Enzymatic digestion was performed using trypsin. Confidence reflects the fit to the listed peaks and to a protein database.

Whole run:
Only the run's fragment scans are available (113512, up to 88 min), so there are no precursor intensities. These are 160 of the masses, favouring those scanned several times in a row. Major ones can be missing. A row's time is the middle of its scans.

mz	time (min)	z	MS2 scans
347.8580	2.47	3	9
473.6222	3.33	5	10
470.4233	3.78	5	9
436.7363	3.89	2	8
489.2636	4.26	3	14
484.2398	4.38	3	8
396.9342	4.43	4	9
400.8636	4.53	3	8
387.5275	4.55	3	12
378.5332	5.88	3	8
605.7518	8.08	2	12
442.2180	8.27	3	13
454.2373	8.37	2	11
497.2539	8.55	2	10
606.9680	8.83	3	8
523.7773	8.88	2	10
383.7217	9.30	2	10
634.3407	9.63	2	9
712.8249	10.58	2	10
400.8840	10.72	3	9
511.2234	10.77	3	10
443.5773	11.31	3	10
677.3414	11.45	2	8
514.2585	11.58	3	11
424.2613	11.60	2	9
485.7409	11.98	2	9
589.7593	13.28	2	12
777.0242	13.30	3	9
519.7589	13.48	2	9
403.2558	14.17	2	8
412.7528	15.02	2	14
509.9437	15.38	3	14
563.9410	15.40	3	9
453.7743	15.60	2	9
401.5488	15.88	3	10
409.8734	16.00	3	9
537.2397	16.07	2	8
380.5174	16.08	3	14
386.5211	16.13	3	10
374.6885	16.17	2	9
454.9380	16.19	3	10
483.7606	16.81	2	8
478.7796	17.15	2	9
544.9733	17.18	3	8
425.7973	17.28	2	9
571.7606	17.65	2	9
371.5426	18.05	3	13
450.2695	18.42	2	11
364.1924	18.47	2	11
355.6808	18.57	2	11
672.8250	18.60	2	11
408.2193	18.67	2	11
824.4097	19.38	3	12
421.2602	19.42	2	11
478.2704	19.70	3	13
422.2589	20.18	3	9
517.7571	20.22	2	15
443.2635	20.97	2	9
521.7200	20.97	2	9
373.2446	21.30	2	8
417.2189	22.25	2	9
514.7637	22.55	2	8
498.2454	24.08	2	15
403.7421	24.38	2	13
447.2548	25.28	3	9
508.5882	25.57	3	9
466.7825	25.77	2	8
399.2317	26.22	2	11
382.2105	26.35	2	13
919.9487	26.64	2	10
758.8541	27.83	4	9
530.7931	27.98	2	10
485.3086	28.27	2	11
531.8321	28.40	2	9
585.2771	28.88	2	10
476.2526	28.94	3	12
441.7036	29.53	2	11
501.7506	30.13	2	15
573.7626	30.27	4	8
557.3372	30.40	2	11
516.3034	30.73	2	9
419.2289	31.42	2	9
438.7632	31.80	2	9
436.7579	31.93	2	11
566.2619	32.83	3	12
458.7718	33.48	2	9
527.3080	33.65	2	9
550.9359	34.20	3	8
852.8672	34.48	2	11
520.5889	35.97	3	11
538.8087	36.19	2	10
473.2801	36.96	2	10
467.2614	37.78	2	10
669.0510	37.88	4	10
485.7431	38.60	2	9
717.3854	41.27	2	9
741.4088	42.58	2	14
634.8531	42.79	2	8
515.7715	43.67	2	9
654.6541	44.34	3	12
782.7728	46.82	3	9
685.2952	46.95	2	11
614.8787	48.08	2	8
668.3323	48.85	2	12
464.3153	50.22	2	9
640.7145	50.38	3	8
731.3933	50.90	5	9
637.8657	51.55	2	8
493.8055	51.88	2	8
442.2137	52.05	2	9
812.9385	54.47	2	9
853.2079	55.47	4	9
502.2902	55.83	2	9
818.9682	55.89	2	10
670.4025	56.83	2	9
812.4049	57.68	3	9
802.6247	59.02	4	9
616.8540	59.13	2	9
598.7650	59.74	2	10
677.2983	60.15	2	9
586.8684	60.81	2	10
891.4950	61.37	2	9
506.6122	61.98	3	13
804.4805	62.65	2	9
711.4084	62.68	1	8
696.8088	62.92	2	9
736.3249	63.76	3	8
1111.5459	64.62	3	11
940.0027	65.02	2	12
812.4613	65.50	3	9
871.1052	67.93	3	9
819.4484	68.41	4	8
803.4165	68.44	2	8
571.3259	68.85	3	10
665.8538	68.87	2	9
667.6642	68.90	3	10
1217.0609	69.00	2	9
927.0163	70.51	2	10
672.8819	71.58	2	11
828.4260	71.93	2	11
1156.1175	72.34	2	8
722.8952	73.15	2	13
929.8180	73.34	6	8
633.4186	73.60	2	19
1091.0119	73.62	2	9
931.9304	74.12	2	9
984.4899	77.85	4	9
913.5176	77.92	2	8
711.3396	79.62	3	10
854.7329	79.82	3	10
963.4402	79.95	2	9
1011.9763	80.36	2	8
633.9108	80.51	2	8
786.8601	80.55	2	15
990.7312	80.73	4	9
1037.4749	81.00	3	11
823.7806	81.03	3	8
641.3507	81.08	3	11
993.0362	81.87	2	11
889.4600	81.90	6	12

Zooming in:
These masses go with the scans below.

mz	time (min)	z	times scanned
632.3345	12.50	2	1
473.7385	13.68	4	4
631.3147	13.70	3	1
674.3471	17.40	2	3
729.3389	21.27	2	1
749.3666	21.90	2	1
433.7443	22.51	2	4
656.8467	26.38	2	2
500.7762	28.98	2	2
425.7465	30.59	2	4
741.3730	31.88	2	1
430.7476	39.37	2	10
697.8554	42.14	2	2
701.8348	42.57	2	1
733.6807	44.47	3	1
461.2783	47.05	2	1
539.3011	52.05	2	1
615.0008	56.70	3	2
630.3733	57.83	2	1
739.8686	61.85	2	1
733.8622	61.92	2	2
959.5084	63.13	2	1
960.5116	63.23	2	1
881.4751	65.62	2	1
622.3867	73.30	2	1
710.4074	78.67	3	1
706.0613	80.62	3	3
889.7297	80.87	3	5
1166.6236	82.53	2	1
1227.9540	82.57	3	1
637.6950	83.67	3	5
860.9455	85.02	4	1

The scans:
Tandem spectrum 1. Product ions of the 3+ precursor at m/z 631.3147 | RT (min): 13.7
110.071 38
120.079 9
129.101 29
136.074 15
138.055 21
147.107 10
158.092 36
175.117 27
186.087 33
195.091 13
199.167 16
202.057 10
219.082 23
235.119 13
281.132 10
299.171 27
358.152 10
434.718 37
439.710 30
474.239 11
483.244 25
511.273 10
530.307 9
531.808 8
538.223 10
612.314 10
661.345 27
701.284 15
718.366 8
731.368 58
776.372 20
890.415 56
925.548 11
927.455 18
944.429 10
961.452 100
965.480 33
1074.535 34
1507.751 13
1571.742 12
Hits:
1) ILYGHLDDPHGQEIER (90%)
Peak identities:
175.117 y1
731.368 y6
434.718 y7^2
965.480 y8
483.244 y8^2
927.455 b8
158.092 y1-17
474.239 y8-18^2
1571.742 b14-17
358.152 int. YGH
110.071 imm H
136.074 imm Y

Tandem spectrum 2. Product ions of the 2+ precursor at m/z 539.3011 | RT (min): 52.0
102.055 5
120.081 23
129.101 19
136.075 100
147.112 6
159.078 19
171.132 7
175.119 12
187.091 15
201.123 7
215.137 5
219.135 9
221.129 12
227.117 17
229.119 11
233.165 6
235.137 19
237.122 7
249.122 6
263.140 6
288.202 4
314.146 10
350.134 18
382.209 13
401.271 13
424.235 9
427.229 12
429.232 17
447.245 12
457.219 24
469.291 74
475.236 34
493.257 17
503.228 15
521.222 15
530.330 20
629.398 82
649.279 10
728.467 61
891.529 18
Hits:
1) DAYVVELLR (99%)
Peak identities:
175.119 y1
288.202 y2
530.330 y4
629.398 y5
728.467 y6
891.529 y7
350.134 b3
159.078 a2
201.123 int. VE-28
229.119 int. VE
263.140 int. YV
102.055 imm E
136.075 imm Y

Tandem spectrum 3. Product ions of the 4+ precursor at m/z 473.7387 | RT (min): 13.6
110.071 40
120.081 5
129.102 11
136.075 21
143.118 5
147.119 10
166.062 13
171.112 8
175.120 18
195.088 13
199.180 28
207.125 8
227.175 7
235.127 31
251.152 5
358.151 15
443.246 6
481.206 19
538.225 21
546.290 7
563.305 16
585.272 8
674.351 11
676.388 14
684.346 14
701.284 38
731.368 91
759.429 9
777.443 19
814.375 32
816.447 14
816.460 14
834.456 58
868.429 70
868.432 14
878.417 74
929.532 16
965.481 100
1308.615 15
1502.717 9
Same neutral mass as scan 1, at another charge and at about the same time. The peaks in common include scan 1's y1, y6 and y8.
Hits:
1) ILYGHLDDPHGQEIER (99%)
Peak identities:
175.120 y1
546.290 y4
674.351 y5
731.368 y6
868.429 y7
965.481 y8
1308.615 y11
1502.717 y13
227.175 b2
199.180 a2
195.088 int. GH
251.152 int. HL
358.151 int. YGH
481.206 int. HLDD
110.071 imm H
136.075 imm Y

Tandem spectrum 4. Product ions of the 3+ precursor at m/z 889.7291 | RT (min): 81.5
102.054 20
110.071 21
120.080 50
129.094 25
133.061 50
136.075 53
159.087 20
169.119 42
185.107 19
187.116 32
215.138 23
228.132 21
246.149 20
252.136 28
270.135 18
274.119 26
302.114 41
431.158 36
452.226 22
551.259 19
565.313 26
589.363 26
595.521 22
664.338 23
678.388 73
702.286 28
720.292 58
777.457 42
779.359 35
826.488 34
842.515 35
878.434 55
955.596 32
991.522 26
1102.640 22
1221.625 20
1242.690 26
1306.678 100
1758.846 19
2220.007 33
Hits:
1) DWEFYTGESMDPDAM[Oxidation]VVLLNYR (85%)
Peak identities:
452.226 y3
565.313 y4
678.388 y5
777.457 y6
1306.678 y11
302.114 b2
431.158 b3
1242.690 y11-64
2220.007 y19-17
274.119 a2
102.054 imm E
120.080 imm F
136.075 imm Y

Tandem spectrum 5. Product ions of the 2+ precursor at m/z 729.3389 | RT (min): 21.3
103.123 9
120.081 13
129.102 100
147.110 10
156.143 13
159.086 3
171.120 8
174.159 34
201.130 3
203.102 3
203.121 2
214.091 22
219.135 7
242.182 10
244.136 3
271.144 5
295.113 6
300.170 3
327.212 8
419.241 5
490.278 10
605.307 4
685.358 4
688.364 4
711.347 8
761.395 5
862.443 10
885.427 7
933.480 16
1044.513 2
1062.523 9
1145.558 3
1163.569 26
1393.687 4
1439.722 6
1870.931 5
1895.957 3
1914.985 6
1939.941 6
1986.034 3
Hits:
1) FM[Oxidation]TEATK[Formyl]DAPFR (90%)
Peak identities:
419.241 y3
490.278 y4
605.307 y5
761.395 y6
862.443 y7
933.480 y8
1062.523 y9
1163.569 y10
295.113 b2
1044.513 y9-18
1145.558 y10-18
120.081 imm F

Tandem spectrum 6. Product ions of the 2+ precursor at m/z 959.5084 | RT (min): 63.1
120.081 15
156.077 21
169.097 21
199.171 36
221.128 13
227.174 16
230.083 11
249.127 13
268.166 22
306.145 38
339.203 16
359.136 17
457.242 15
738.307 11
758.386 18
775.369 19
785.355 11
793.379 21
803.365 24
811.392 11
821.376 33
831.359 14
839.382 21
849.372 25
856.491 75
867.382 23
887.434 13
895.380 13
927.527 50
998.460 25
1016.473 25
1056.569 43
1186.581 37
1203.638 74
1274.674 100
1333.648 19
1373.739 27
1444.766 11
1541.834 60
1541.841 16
Hits:
1) TFGAPAVAFEAPGELLATR (99%)
Peak identities:
856.491 y8
927.527 y9
1056.569 y10
1203.638 y11
1274.674 y12
1373.739 y13
1541.834 y15
249.127 b2
306.145 b3
221.128 a2
169.097 int. AP
227.174 int. LL
268.166 int. PAV
339.203 int. APAV
120.081 imm F

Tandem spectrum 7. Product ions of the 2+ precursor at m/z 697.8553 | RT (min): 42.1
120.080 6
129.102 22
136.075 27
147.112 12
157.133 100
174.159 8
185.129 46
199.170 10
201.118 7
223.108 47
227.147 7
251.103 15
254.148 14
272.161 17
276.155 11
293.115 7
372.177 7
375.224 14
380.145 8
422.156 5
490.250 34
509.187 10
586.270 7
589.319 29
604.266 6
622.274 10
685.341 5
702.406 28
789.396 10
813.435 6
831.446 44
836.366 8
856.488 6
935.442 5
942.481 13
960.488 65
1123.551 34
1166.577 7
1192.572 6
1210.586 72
Hits:
1) ALSYEELVDVEK (99%)
Peak identities:
147.112 y1
276.155 y2
375.224 y3
490.250 y4
589.319 y5
702.406 y6
831.446 y7
960.488 y8
1123.551 y9
1210.586 y10
185.129 b2
272.161 b3
129.102 y1-18
813.435 y7-18
942.481 y8-18
1192.572 y10-18
254.148 b3-18
157.133 a2
223.108 int. SY-28
251.103 int. SY
293.115 int. YE
372.177 int. EEL
380.145 int. SYE
422.156 int. YEE
509.187 int. SYEE
136.075 imm Y

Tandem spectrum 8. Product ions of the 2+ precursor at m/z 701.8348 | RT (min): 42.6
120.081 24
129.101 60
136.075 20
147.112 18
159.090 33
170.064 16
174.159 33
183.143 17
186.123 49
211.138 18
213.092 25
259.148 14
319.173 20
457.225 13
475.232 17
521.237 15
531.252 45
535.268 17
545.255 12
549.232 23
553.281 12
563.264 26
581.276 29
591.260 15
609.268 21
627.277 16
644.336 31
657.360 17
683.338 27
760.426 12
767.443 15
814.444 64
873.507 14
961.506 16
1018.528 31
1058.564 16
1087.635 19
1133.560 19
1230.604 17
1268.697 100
Hits:
1) GDPDGFGLLPDGSR (99%)
Peak identities:
319.173 y3
531.252 y5
644.336 y6
814.444 y8
961.506 y9
1018.528 y10
1133.560 y11
1230.604 y12
120.081 imm F

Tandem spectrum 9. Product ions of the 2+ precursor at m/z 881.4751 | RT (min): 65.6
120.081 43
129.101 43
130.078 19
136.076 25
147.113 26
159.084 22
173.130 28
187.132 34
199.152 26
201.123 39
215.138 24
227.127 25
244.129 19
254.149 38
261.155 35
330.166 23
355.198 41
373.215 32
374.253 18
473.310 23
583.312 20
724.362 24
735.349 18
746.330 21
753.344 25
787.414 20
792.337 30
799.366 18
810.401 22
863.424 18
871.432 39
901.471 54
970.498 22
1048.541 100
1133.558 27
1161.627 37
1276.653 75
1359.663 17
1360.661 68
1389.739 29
Hits:
1) GTLTLDIFNDAQVLNK (99%)
Peak identities:
147.113 y1
261.155 y2
473.310 y4
901.471 y8
1048.541 y9
1161.627 y10
1276.653 y11
1389.739 y12
129.101 y1-18
244.129 y2-17
254.149 b3-18
355.198 b4-18
583.312 b6-18
215.138 int. TL
330.166 int. TLD
120.081 imm F

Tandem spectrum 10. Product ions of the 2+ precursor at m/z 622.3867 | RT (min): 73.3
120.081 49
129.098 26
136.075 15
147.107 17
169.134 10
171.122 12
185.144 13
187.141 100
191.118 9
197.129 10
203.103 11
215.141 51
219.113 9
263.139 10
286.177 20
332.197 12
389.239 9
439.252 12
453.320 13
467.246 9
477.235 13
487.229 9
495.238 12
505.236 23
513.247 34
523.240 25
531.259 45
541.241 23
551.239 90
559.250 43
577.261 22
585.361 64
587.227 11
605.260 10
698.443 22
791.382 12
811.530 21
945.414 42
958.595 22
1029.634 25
Hits:
1) TLAFLIPVIEK (50%)
2) TLAFLIPVLEK (50%)
These differ only by I and L, which have the same mass.
Peak identities (top candidate):
389.239 y3
585.361 y5
698.443 y6
811.530 y7
958.595 y8
1029.634 y9
215.141 b2
286.177 b3
197.129 b2-18
187.141 a2
332.197 int. LAF
439.252 int. PVIE
120.081 imm F

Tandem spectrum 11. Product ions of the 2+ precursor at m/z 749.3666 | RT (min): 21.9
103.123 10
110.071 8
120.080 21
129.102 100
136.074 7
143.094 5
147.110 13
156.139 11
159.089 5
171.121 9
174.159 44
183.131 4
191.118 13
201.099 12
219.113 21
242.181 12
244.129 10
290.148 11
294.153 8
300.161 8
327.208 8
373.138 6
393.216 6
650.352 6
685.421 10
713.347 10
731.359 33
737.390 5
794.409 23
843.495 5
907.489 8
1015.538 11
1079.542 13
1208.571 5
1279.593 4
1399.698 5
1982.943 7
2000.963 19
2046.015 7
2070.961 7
Hits:
1) FAAEGDIGSGSIVM[Oxidation]K (99%)
Peak identities:
294.153 y2
393.216 y3
650.352 y6
737.390 y7
794.409 y8
907.489 y9
1079.542 y11
1208.571 y12
219.113 b2
290.148 b3
129.102 y1-18
843.495 y9-64
1015.538 y11-64
201.099 b2-18
191.118 a2
373.138 int. AEGD
120.080 imm F

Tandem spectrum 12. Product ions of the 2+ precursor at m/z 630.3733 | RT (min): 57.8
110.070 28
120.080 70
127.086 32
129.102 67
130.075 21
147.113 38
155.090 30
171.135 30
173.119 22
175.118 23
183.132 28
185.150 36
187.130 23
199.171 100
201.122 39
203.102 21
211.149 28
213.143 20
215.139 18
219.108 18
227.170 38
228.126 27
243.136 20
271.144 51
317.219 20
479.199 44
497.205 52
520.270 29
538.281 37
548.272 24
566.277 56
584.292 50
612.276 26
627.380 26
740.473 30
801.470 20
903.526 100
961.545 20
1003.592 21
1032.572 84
Hits:
1) ILEYIEIPLR selected as M+1 (99%)
Peak identities:
175.118 y1
627.380 y5
903.526 y7
1032.572 y8

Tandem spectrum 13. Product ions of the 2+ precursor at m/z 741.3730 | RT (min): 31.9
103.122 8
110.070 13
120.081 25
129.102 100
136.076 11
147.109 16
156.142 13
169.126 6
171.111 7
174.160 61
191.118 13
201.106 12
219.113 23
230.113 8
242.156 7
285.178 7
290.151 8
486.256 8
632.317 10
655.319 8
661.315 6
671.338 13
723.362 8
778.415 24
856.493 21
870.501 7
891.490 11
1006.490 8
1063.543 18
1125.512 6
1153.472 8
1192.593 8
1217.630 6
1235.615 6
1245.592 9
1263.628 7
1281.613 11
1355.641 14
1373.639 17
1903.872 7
Relative to scan 11, the neutral mass is about 15.99 Da lighter. The peaks in common include scan 11's b2 and b3. Moved by the same mass: scan 11's y8 to 778.415, y9 to 891.490, y11 to 1063.543, y12 to 1192.593.
Hits:
1) FAAEGDIGSGSIVMK (90%)
Peak identities:
778.415 y8
891.490 y9
1063.543 y11
1192.593 y12
1263.628 y13
632.317 y13^2
219.113 b2
290.151 b3
129.102 y1-18
191.118 a2
120.081 imm F

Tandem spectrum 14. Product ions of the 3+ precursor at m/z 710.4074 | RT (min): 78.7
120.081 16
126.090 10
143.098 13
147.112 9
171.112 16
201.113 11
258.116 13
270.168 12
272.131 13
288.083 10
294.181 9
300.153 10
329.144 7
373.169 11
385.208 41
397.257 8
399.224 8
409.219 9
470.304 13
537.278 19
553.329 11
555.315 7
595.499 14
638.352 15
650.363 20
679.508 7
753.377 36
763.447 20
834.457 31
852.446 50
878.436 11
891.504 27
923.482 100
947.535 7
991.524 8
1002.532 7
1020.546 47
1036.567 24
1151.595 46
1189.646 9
Hits: not identified

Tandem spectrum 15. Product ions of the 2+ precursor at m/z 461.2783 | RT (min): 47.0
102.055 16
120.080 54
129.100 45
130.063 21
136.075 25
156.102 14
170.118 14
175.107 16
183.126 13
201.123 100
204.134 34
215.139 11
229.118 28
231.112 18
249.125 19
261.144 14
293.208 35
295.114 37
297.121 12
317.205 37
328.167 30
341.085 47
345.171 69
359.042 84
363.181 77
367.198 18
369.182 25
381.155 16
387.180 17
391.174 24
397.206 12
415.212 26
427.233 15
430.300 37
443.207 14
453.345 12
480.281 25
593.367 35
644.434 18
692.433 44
Hits:
1) DLVLLGYK selected as M+1 (98%)
Peak identities:
367.198 y3
480.281 y4
593.367 y5
692.433 y6
229.118 b2
129.100 y1-18
201.123 a2
136.075 imm Y

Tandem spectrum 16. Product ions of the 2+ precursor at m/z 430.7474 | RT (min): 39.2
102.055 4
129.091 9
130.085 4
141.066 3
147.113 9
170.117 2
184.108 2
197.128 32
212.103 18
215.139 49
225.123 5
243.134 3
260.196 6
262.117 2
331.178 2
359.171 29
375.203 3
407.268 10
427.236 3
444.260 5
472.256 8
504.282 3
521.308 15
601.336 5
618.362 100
Hits:
1) ELPNFLK (90%)
Peak identities:
147.113 y1
260.196 y2
407.268 y3
521.308 y4
618.362 y5
243.134 b2
130.085 y1-17
504.282 y4-17
601.336 y5-17
225.123 b2-18
102.055 a1
215.139 a2
184.108 int. PN-28
212.103 int. PN
262.117 int. NF
359.171 int. PNF
375.203 int. NFL
472.256 int. LPNF

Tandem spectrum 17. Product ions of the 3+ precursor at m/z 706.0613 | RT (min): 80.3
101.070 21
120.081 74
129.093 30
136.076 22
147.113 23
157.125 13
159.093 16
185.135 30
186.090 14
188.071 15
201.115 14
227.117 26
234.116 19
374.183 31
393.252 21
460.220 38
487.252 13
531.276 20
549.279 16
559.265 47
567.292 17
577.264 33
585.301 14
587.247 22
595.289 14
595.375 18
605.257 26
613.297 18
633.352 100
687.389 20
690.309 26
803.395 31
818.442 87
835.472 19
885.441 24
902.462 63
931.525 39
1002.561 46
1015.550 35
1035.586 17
Hits:
1) FLENADIVIVAIGQPEFIK (99%)
Peak identities:
147.113 y1
818.442 y7
931.525 y8
1002.561 y9
690.309 b6
803.395 b7
902.462 b8
1015.550 b9
885.441 b8-17
487.252 int. PEFI
101.070 imm Q
120.081 imm F

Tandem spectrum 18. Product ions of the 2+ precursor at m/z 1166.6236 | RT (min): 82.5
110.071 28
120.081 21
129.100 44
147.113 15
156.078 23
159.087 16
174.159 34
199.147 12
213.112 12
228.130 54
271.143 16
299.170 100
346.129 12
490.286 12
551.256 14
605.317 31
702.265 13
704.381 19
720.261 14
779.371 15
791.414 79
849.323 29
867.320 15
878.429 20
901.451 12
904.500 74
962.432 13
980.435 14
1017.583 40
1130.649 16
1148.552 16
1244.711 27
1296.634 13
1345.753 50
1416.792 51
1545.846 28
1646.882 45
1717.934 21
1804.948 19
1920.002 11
Hits:
1) INALN[Deamidated]SATEATNLILSVDETIK selected as M+1 (45%)
2) INALNSATEATNLILSVDETIK selected as M+2 (45%)
Either deamidation, or the instrument picked a heavier isotope.
Peak identities (top candidate):
147.113 y1
490.286 y4
605.317 y5
704.381 y6
791.414 y7
904.500 y8
1017.583 y9
1130.649 y10
1244.711 y11
1345.753 y12
1416.792 y13
1545.846 y14
1646.882 y15
1717.934 y16
1804.948 y17
1920.002 y18
228.130 b2
299.170 b3
1296.634 b13-18

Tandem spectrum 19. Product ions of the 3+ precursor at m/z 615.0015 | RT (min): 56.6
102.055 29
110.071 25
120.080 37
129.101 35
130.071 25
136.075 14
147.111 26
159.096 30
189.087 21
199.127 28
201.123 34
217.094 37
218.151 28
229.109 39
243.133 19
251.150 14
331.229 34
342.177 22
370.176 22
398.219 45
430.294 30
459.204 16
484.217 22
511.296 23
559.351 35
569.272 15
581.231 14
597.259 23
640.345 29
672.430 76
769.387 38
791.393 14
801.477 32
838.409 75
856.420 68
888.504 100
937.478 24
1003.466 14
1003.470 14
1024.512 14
Hits:
1) FIHLEESVSELEVLAK (99%)
Peak identities:
147.111 y1
218.151 y2
331.229 y3
430.294 y4
559.351 y5
672.430 y6
801.477 y7
888.504 y8
398.219 b3
511.296 b4
640.345 b5
769.387 b6
856.420 b7
129.101 y1-18
201.123 y2-17
838.409 b7-18
937.478 b8-18
1024.512 b9-18
243.133 int. LE
251.150 int. IH
102.055 imm E
110.071 imm H
120.080 imm F

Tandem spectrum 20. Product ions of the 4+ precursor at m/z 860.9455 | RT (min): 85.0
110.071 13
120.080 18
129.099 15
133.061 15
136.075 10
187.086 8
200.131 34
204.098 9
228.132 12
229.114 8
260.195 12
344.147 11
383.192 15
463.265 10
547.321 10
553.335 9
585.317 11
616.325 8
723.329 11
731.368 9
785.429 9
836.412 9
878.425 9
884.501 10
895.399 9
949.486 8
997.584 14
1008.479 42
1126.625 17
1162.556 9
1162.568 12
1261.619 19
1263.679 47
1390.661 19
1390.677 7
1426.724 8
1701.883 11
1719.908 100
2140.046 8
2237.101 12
Hits:
1) NIVSGVAGTKPYIYQFFEDFTLTIKDEESK selected as M+1 (60%)
Peak identities:
949.486 y8
2140.046 y17
228.132 b2
1426.724 y24-18^2
585.317 b12-18^2
120.080 imm F
136.075 imm Y

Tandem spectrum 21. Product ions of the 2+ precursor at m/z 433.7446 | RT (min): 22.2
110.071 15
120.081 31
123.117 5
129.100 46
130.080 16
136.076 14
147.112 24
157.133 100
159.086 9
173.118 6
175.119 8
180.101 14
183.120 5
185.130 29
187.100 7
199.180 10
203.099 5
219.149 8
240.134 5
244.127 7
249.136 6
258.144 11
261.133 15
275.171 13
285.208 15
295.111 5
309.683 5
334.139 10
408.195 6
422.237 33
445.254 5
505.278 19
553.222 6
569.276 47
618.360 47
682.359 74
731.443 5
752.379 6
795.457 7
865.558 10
Hits:
1) ALIM[Oxidation]FQK (99%)
Peak identities:
147.112 y1
275.171 y2
422.237 y3
569.276 y4
682.359 y5
795.457 y6
185.130 b2
445.254 b4
258.144 y2-17
505.278 y4-64
618.360 y5-64
731.443 y6-64
157.133 a2
295.111 int. M[Oxidation]F
408.195 int. IM[Oxidation]F
120.081 imm F

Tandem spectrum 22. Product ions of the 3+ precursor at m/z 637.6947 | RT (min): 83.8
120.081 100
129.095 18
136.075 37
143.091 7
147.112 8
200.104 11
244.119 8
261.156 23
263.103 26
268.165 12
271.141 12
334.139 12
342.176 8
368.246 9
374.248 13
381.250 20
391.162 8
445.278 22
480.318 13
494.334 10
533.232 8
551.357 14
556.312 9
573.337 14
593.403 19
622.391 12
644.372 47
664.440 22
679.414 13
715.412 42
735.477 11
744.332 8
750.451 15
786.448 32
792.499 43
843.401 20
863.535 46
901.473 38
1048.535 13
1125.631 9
Hits:
1) LPAVLVAAGAFDAAAQALNK (99%)
Peak identities:
147.112 y1
261.156 y2
445.278 y4
573.337 y5
644.372 y6
715.412 y7
786.448 y8
901.473 y9
1048.535 y10
381.250 b4
494.334 b5
593.403 b6
664.440 b7
735.477 b8
792.499 b9
863.535 b10
1125.631 b12
556.312 y5-17
200.104 int. AQ
263.103 int. FD
268.165 int. PAV
271.141 int. AAQ
334.139 int. AFD
342.176 int. AAAQ
391.162 int. GAFD
480.318 int. PAVLV
551.357 int. PAVLVA
120.081 imm F

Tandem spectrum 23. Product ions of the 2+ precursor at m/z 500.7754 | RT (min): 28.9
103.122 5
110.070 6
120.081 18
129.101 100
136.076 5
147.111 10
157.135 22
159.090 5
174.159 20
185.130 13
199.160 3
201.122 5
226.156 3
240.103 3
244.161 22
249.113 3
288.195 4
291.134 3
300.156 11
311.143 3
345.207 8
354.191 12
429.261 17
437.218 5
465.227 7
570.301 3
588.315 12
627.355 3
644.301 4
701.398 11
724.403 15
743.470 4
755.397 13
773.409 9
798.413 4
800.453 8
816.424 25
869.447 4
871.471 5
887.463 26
Hits:
1) IADLGWTPK (99%)
Peak identities:
147.111 y1
244.161 y2
345.207 y3
588.315 y5
701.398 y6
816.424 y7
887.463 y8
185.130 b2
300.156 b3
129.101 y1-18
226.156 y2-18
570.301 y5-18
798.413 y7-18
869.447 y8-18
157.135 a2
159.090 imm W

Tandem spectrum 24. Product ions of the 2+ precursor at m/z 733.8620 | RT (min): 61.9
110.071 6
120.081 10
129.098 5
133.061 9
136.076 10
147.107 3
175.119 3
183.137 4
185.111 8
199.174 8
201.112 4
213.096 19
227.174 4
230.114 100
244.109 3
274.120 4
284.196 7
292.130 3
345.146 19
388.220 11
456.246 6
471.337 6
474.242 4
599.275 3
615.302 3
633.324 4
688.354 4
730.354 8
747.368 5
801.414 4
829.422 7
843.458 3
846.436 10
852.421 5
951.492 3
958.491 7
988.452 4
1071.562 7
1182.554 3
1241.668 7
Hits:
1) FGSVLENVIYDPN (99%)
Peak identities:
133.061 y1
230.114 y2
292.130 b3
633.324 b6
747.368 b7
846.436 b8
274.120 b3-18
456.246 int. VLEN
120.081 imm F
136.076 imm Y

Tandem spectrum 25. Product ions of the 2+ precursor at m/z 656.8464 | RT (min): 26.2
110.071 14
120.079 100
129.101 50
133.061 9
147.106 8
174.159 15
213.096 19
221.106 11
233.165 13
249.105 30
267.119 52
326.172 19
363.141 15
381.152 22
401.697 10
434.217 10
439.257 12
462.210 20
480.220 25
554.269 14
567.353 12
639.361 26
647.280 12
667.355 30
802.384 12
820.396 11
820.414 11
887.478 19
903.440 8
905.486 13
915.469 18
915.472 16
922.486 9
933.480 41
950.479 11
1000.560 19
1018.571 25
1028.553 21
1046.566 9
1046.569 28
Hits:
1) EHNVKPDILFT (99%)
Peak identities:
381.152 b3
480.220 b4
820.396 b7
933.480 b8
1046.566 b9
363.141 b3-18
462.210 b4-18
802.384 b7-18
401.697 b7-18^2
915.469 b8-18
1028.553 b9-18
905.486 a8
1018.571 a9
326.172 int. PDI
439.257 int. PDIL
110.071 imm H
120.079 imm F

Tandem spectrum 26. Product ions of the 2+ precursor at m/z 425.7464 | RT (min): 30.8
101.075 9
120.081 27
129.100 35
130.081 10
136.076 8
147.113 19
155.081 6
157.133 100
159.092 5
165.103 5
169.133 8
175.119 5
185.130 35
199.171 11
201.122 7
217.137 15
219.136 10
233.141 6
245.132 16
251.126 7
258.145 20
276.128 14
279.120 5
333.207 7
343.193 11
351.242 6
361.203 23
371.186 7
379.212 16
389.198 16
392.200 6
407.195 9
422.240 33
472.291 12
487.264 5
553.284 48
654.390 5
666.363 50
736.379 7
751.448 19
Relative to scan 21, this peptide measures about 16.00 Da lighter. Shared peaks include scan 21's b2, y1 and y3. Moved by the same mass: that scan's y4 to 553.284, y5 to 666.363.
Hits:
1) ALIMFQK (90%)
Peak identities:
147.113 y1
422.240 y3
553.284 y4
666.363 y5
185.130 b2
258.145 y2-17
157.133 a2
217.137 int. IM-28
245.132 int. IM
392.200 int. IMF
120.081 imm F

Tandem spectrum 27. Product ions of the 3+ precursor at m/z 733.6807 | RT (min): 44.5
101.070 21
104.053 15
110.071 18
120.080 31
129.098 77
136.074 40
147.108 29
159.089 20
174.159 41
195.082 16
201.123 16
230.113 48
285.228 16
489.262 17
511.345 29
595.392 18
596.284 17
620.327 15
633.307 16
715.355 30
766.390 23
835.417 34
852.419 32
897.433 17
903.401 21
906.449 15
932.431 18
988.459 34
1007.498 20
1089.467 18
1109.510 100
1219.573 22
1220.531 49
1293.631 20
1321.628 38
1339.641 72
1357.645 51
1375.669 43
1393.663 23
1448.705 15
Hits: unknown

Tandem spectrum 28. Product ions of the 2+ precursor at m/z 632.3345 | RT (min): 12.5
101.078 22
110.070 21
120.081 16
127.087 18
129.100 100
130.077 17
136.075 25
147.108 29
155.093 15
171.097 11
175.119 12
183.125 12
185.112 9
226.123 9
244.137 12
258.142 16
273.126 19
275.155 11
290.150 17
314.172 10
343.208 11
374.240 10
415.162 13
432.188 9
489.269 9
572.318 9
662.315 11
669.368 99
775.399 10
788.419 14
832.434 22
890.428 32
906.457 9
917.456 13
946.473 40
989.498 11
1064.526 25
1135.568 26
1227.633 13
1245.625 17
Hits:
1) KAFEDAIDVQK (99%)
Peak identities:
374.240 y3
489.269 y4
788.419 y7
917.456 y8
1064.526 y9
1135.568 y10
662.315 b6
775.399 b7
890.428 b8
989.498 b9
258.142 y2-17
120.081 imm F

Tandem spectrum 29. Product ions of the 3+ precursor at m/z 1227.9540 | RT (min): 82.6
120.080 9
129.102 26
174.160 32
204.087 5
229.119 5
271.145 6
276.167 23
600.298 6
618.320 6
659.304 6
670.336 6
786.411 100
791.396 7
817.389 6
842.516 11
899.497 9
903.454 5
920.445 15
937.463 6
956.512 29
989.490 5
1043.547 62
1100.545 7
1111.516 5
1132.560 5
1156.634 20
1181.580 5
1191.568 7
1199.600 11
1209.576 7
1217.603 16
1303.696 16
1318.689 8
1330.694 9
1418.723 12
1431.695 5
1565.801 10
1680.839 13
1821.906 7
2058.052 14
Hits:
1) EVATFKDEPTVLTETGPALDFDFISGLPANLDTR selected as M+2 (90%)
Peak identities:
276.167 y2
618.320 y5
786.411 y7
899.497 y8
956.512 y9
1043.547 y10
1156.634 y11
1303.696 y12
1418.723 y13
1565.801 y14
1680.839 y15
229.119 b2
791.396 b7
920.445 b8
1217.603 b11
1330.694 b12
1199.600 b11-18
600.298 b11-18^2
659.304 int. PALDFD
120.080 imm F

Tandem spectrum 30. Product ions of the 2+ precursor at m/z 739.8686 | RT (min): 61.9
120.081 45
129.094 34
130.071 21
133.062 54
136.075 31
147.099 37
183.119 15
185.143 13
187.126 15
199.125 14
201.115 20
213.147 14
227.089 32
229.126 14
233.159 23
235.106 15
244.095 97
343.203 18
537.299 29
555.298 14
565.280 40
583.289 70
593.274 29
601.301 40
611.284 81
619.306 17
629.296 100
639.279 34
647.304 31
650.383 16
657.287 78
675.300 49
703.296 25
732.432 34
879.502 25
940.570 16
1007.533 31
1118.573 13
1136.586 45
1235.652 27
Hits:
1) DQVEDELLNYIK (90%)
Peak identities:
537.299 y4
650.383 y5
1007.533 y8
1136.586 y9
1235.652 y10
244.095 b2
1118.573 y9-18
136.075 imm Y

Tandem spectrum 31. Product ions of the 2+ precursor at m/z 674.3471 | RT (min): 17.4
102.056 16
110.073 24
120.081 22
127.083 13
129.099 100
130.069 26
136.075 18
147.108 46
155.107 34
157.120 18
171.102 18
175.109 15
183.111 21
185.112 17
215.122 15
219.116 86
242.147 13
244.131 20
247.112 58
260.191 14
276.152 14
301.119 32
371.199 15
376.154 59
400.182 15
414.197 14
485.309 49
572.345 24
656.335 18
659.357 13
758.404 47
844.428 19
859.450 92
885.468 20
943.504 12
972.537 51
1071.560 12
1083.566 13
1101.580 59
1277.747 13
Hits:
1) M[Oxidation]VEITGESPGALK (99%)
Peak identities:
485.309 y5
572.345 y6
758.404 y8
859.450 y9
972.537 y10
1101.580 y11
247.112 b2
376.154 b3
1083.566 y11-18
183.111 b2-64
219.116 a2
102.056 imm E

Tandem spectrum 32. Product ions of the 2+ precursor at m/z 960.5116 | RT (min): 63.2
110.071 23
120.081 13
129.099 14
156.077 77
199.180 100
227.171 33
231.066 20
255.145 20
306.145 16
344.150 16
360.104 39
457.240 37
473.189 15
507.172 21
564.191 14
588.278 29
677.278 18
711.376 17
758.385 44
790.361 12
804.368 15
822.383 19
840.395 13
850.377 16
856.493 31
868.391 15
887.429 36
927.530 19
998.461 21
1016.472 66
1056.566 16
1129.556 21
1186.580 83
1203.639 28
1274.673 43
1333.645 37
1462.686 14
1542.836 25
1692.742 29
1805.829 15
Hits:
1) TFGAPAVAFEAPGELLATR selected as M+2 (90%)
Peak identities:
856.493 y8
927.530 y9
1056.566 y10
1203.639 y11
1274.673 y12
306.145 b3
120.081 imm F

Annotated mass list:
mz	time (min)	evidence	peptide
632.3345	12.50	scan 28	KAFEDAIDVQK
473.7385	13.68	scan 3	ILYGHLDDPHGQEIER
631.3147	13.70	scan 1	ILYGHLDDPHGQEIER
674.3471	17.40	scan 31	M[Oxidation]VEITGESPGALK
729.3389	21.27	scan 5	FM[Oxidation]TEATK[Formyl]DAPFR
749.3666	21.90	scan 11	FAAEGDIGSGSIVM[Oxidation]K
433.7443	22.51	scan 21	ALIM[Oxidation]FQK
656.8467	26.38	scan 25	EHNVKPDILFT
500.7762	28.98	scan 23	IADLGWTPK
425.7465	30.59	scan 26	ALIMFQK
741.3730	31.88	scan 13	FAAEGDIGSGSIVMK
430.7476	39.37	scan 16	ELPNFLK
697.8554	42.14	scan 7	ALSYEELVDVEK
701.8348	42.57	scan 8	GDPDGFGLLPDGSR
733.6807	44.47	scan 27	no label
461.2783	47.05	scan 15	DLVLLGYK selected as M+1
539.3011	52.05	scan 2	DAYVVELLR
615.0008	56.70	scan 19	FIHLEESVSELEVLAK
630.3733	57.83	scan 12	ILEYIEIPLR selected as M+1
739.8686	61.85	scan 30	DQVEDELLNYIK
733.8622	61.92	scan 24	FGSVLENVIYDPN
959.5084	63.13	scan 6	TFGAPAVAFEAPGELLATR
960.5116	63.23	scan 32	TFGAPAVAFEAPGELLATR selected as M+2
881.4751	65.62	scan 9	GTLTLDIFNDAQVLNK
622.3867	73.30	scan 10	TLAFLIPVIEK (I or L uncertain)
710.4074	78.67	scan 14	no label
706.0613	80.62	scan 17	FLENADIVIVAIGQPEFIK
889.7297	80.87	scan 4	DWEFYTGESMDPDAM[Oxidation]VVLLNYR
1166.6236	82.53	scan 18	INALN[Deamidated]SATEATNLILSVDETIK selected as M+1 (uncertain)
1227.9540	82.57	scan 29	EVATFKDEPTVLTETGPALDFDFISGLPANLDTR selected as M+2
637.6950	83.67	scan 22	LPAVLVAAGAFDAAAQALNK
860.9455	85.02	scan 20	NIVSGVAGTKPYIYQFFEDFTLTIKDEESK selected as M+1 (uncertain)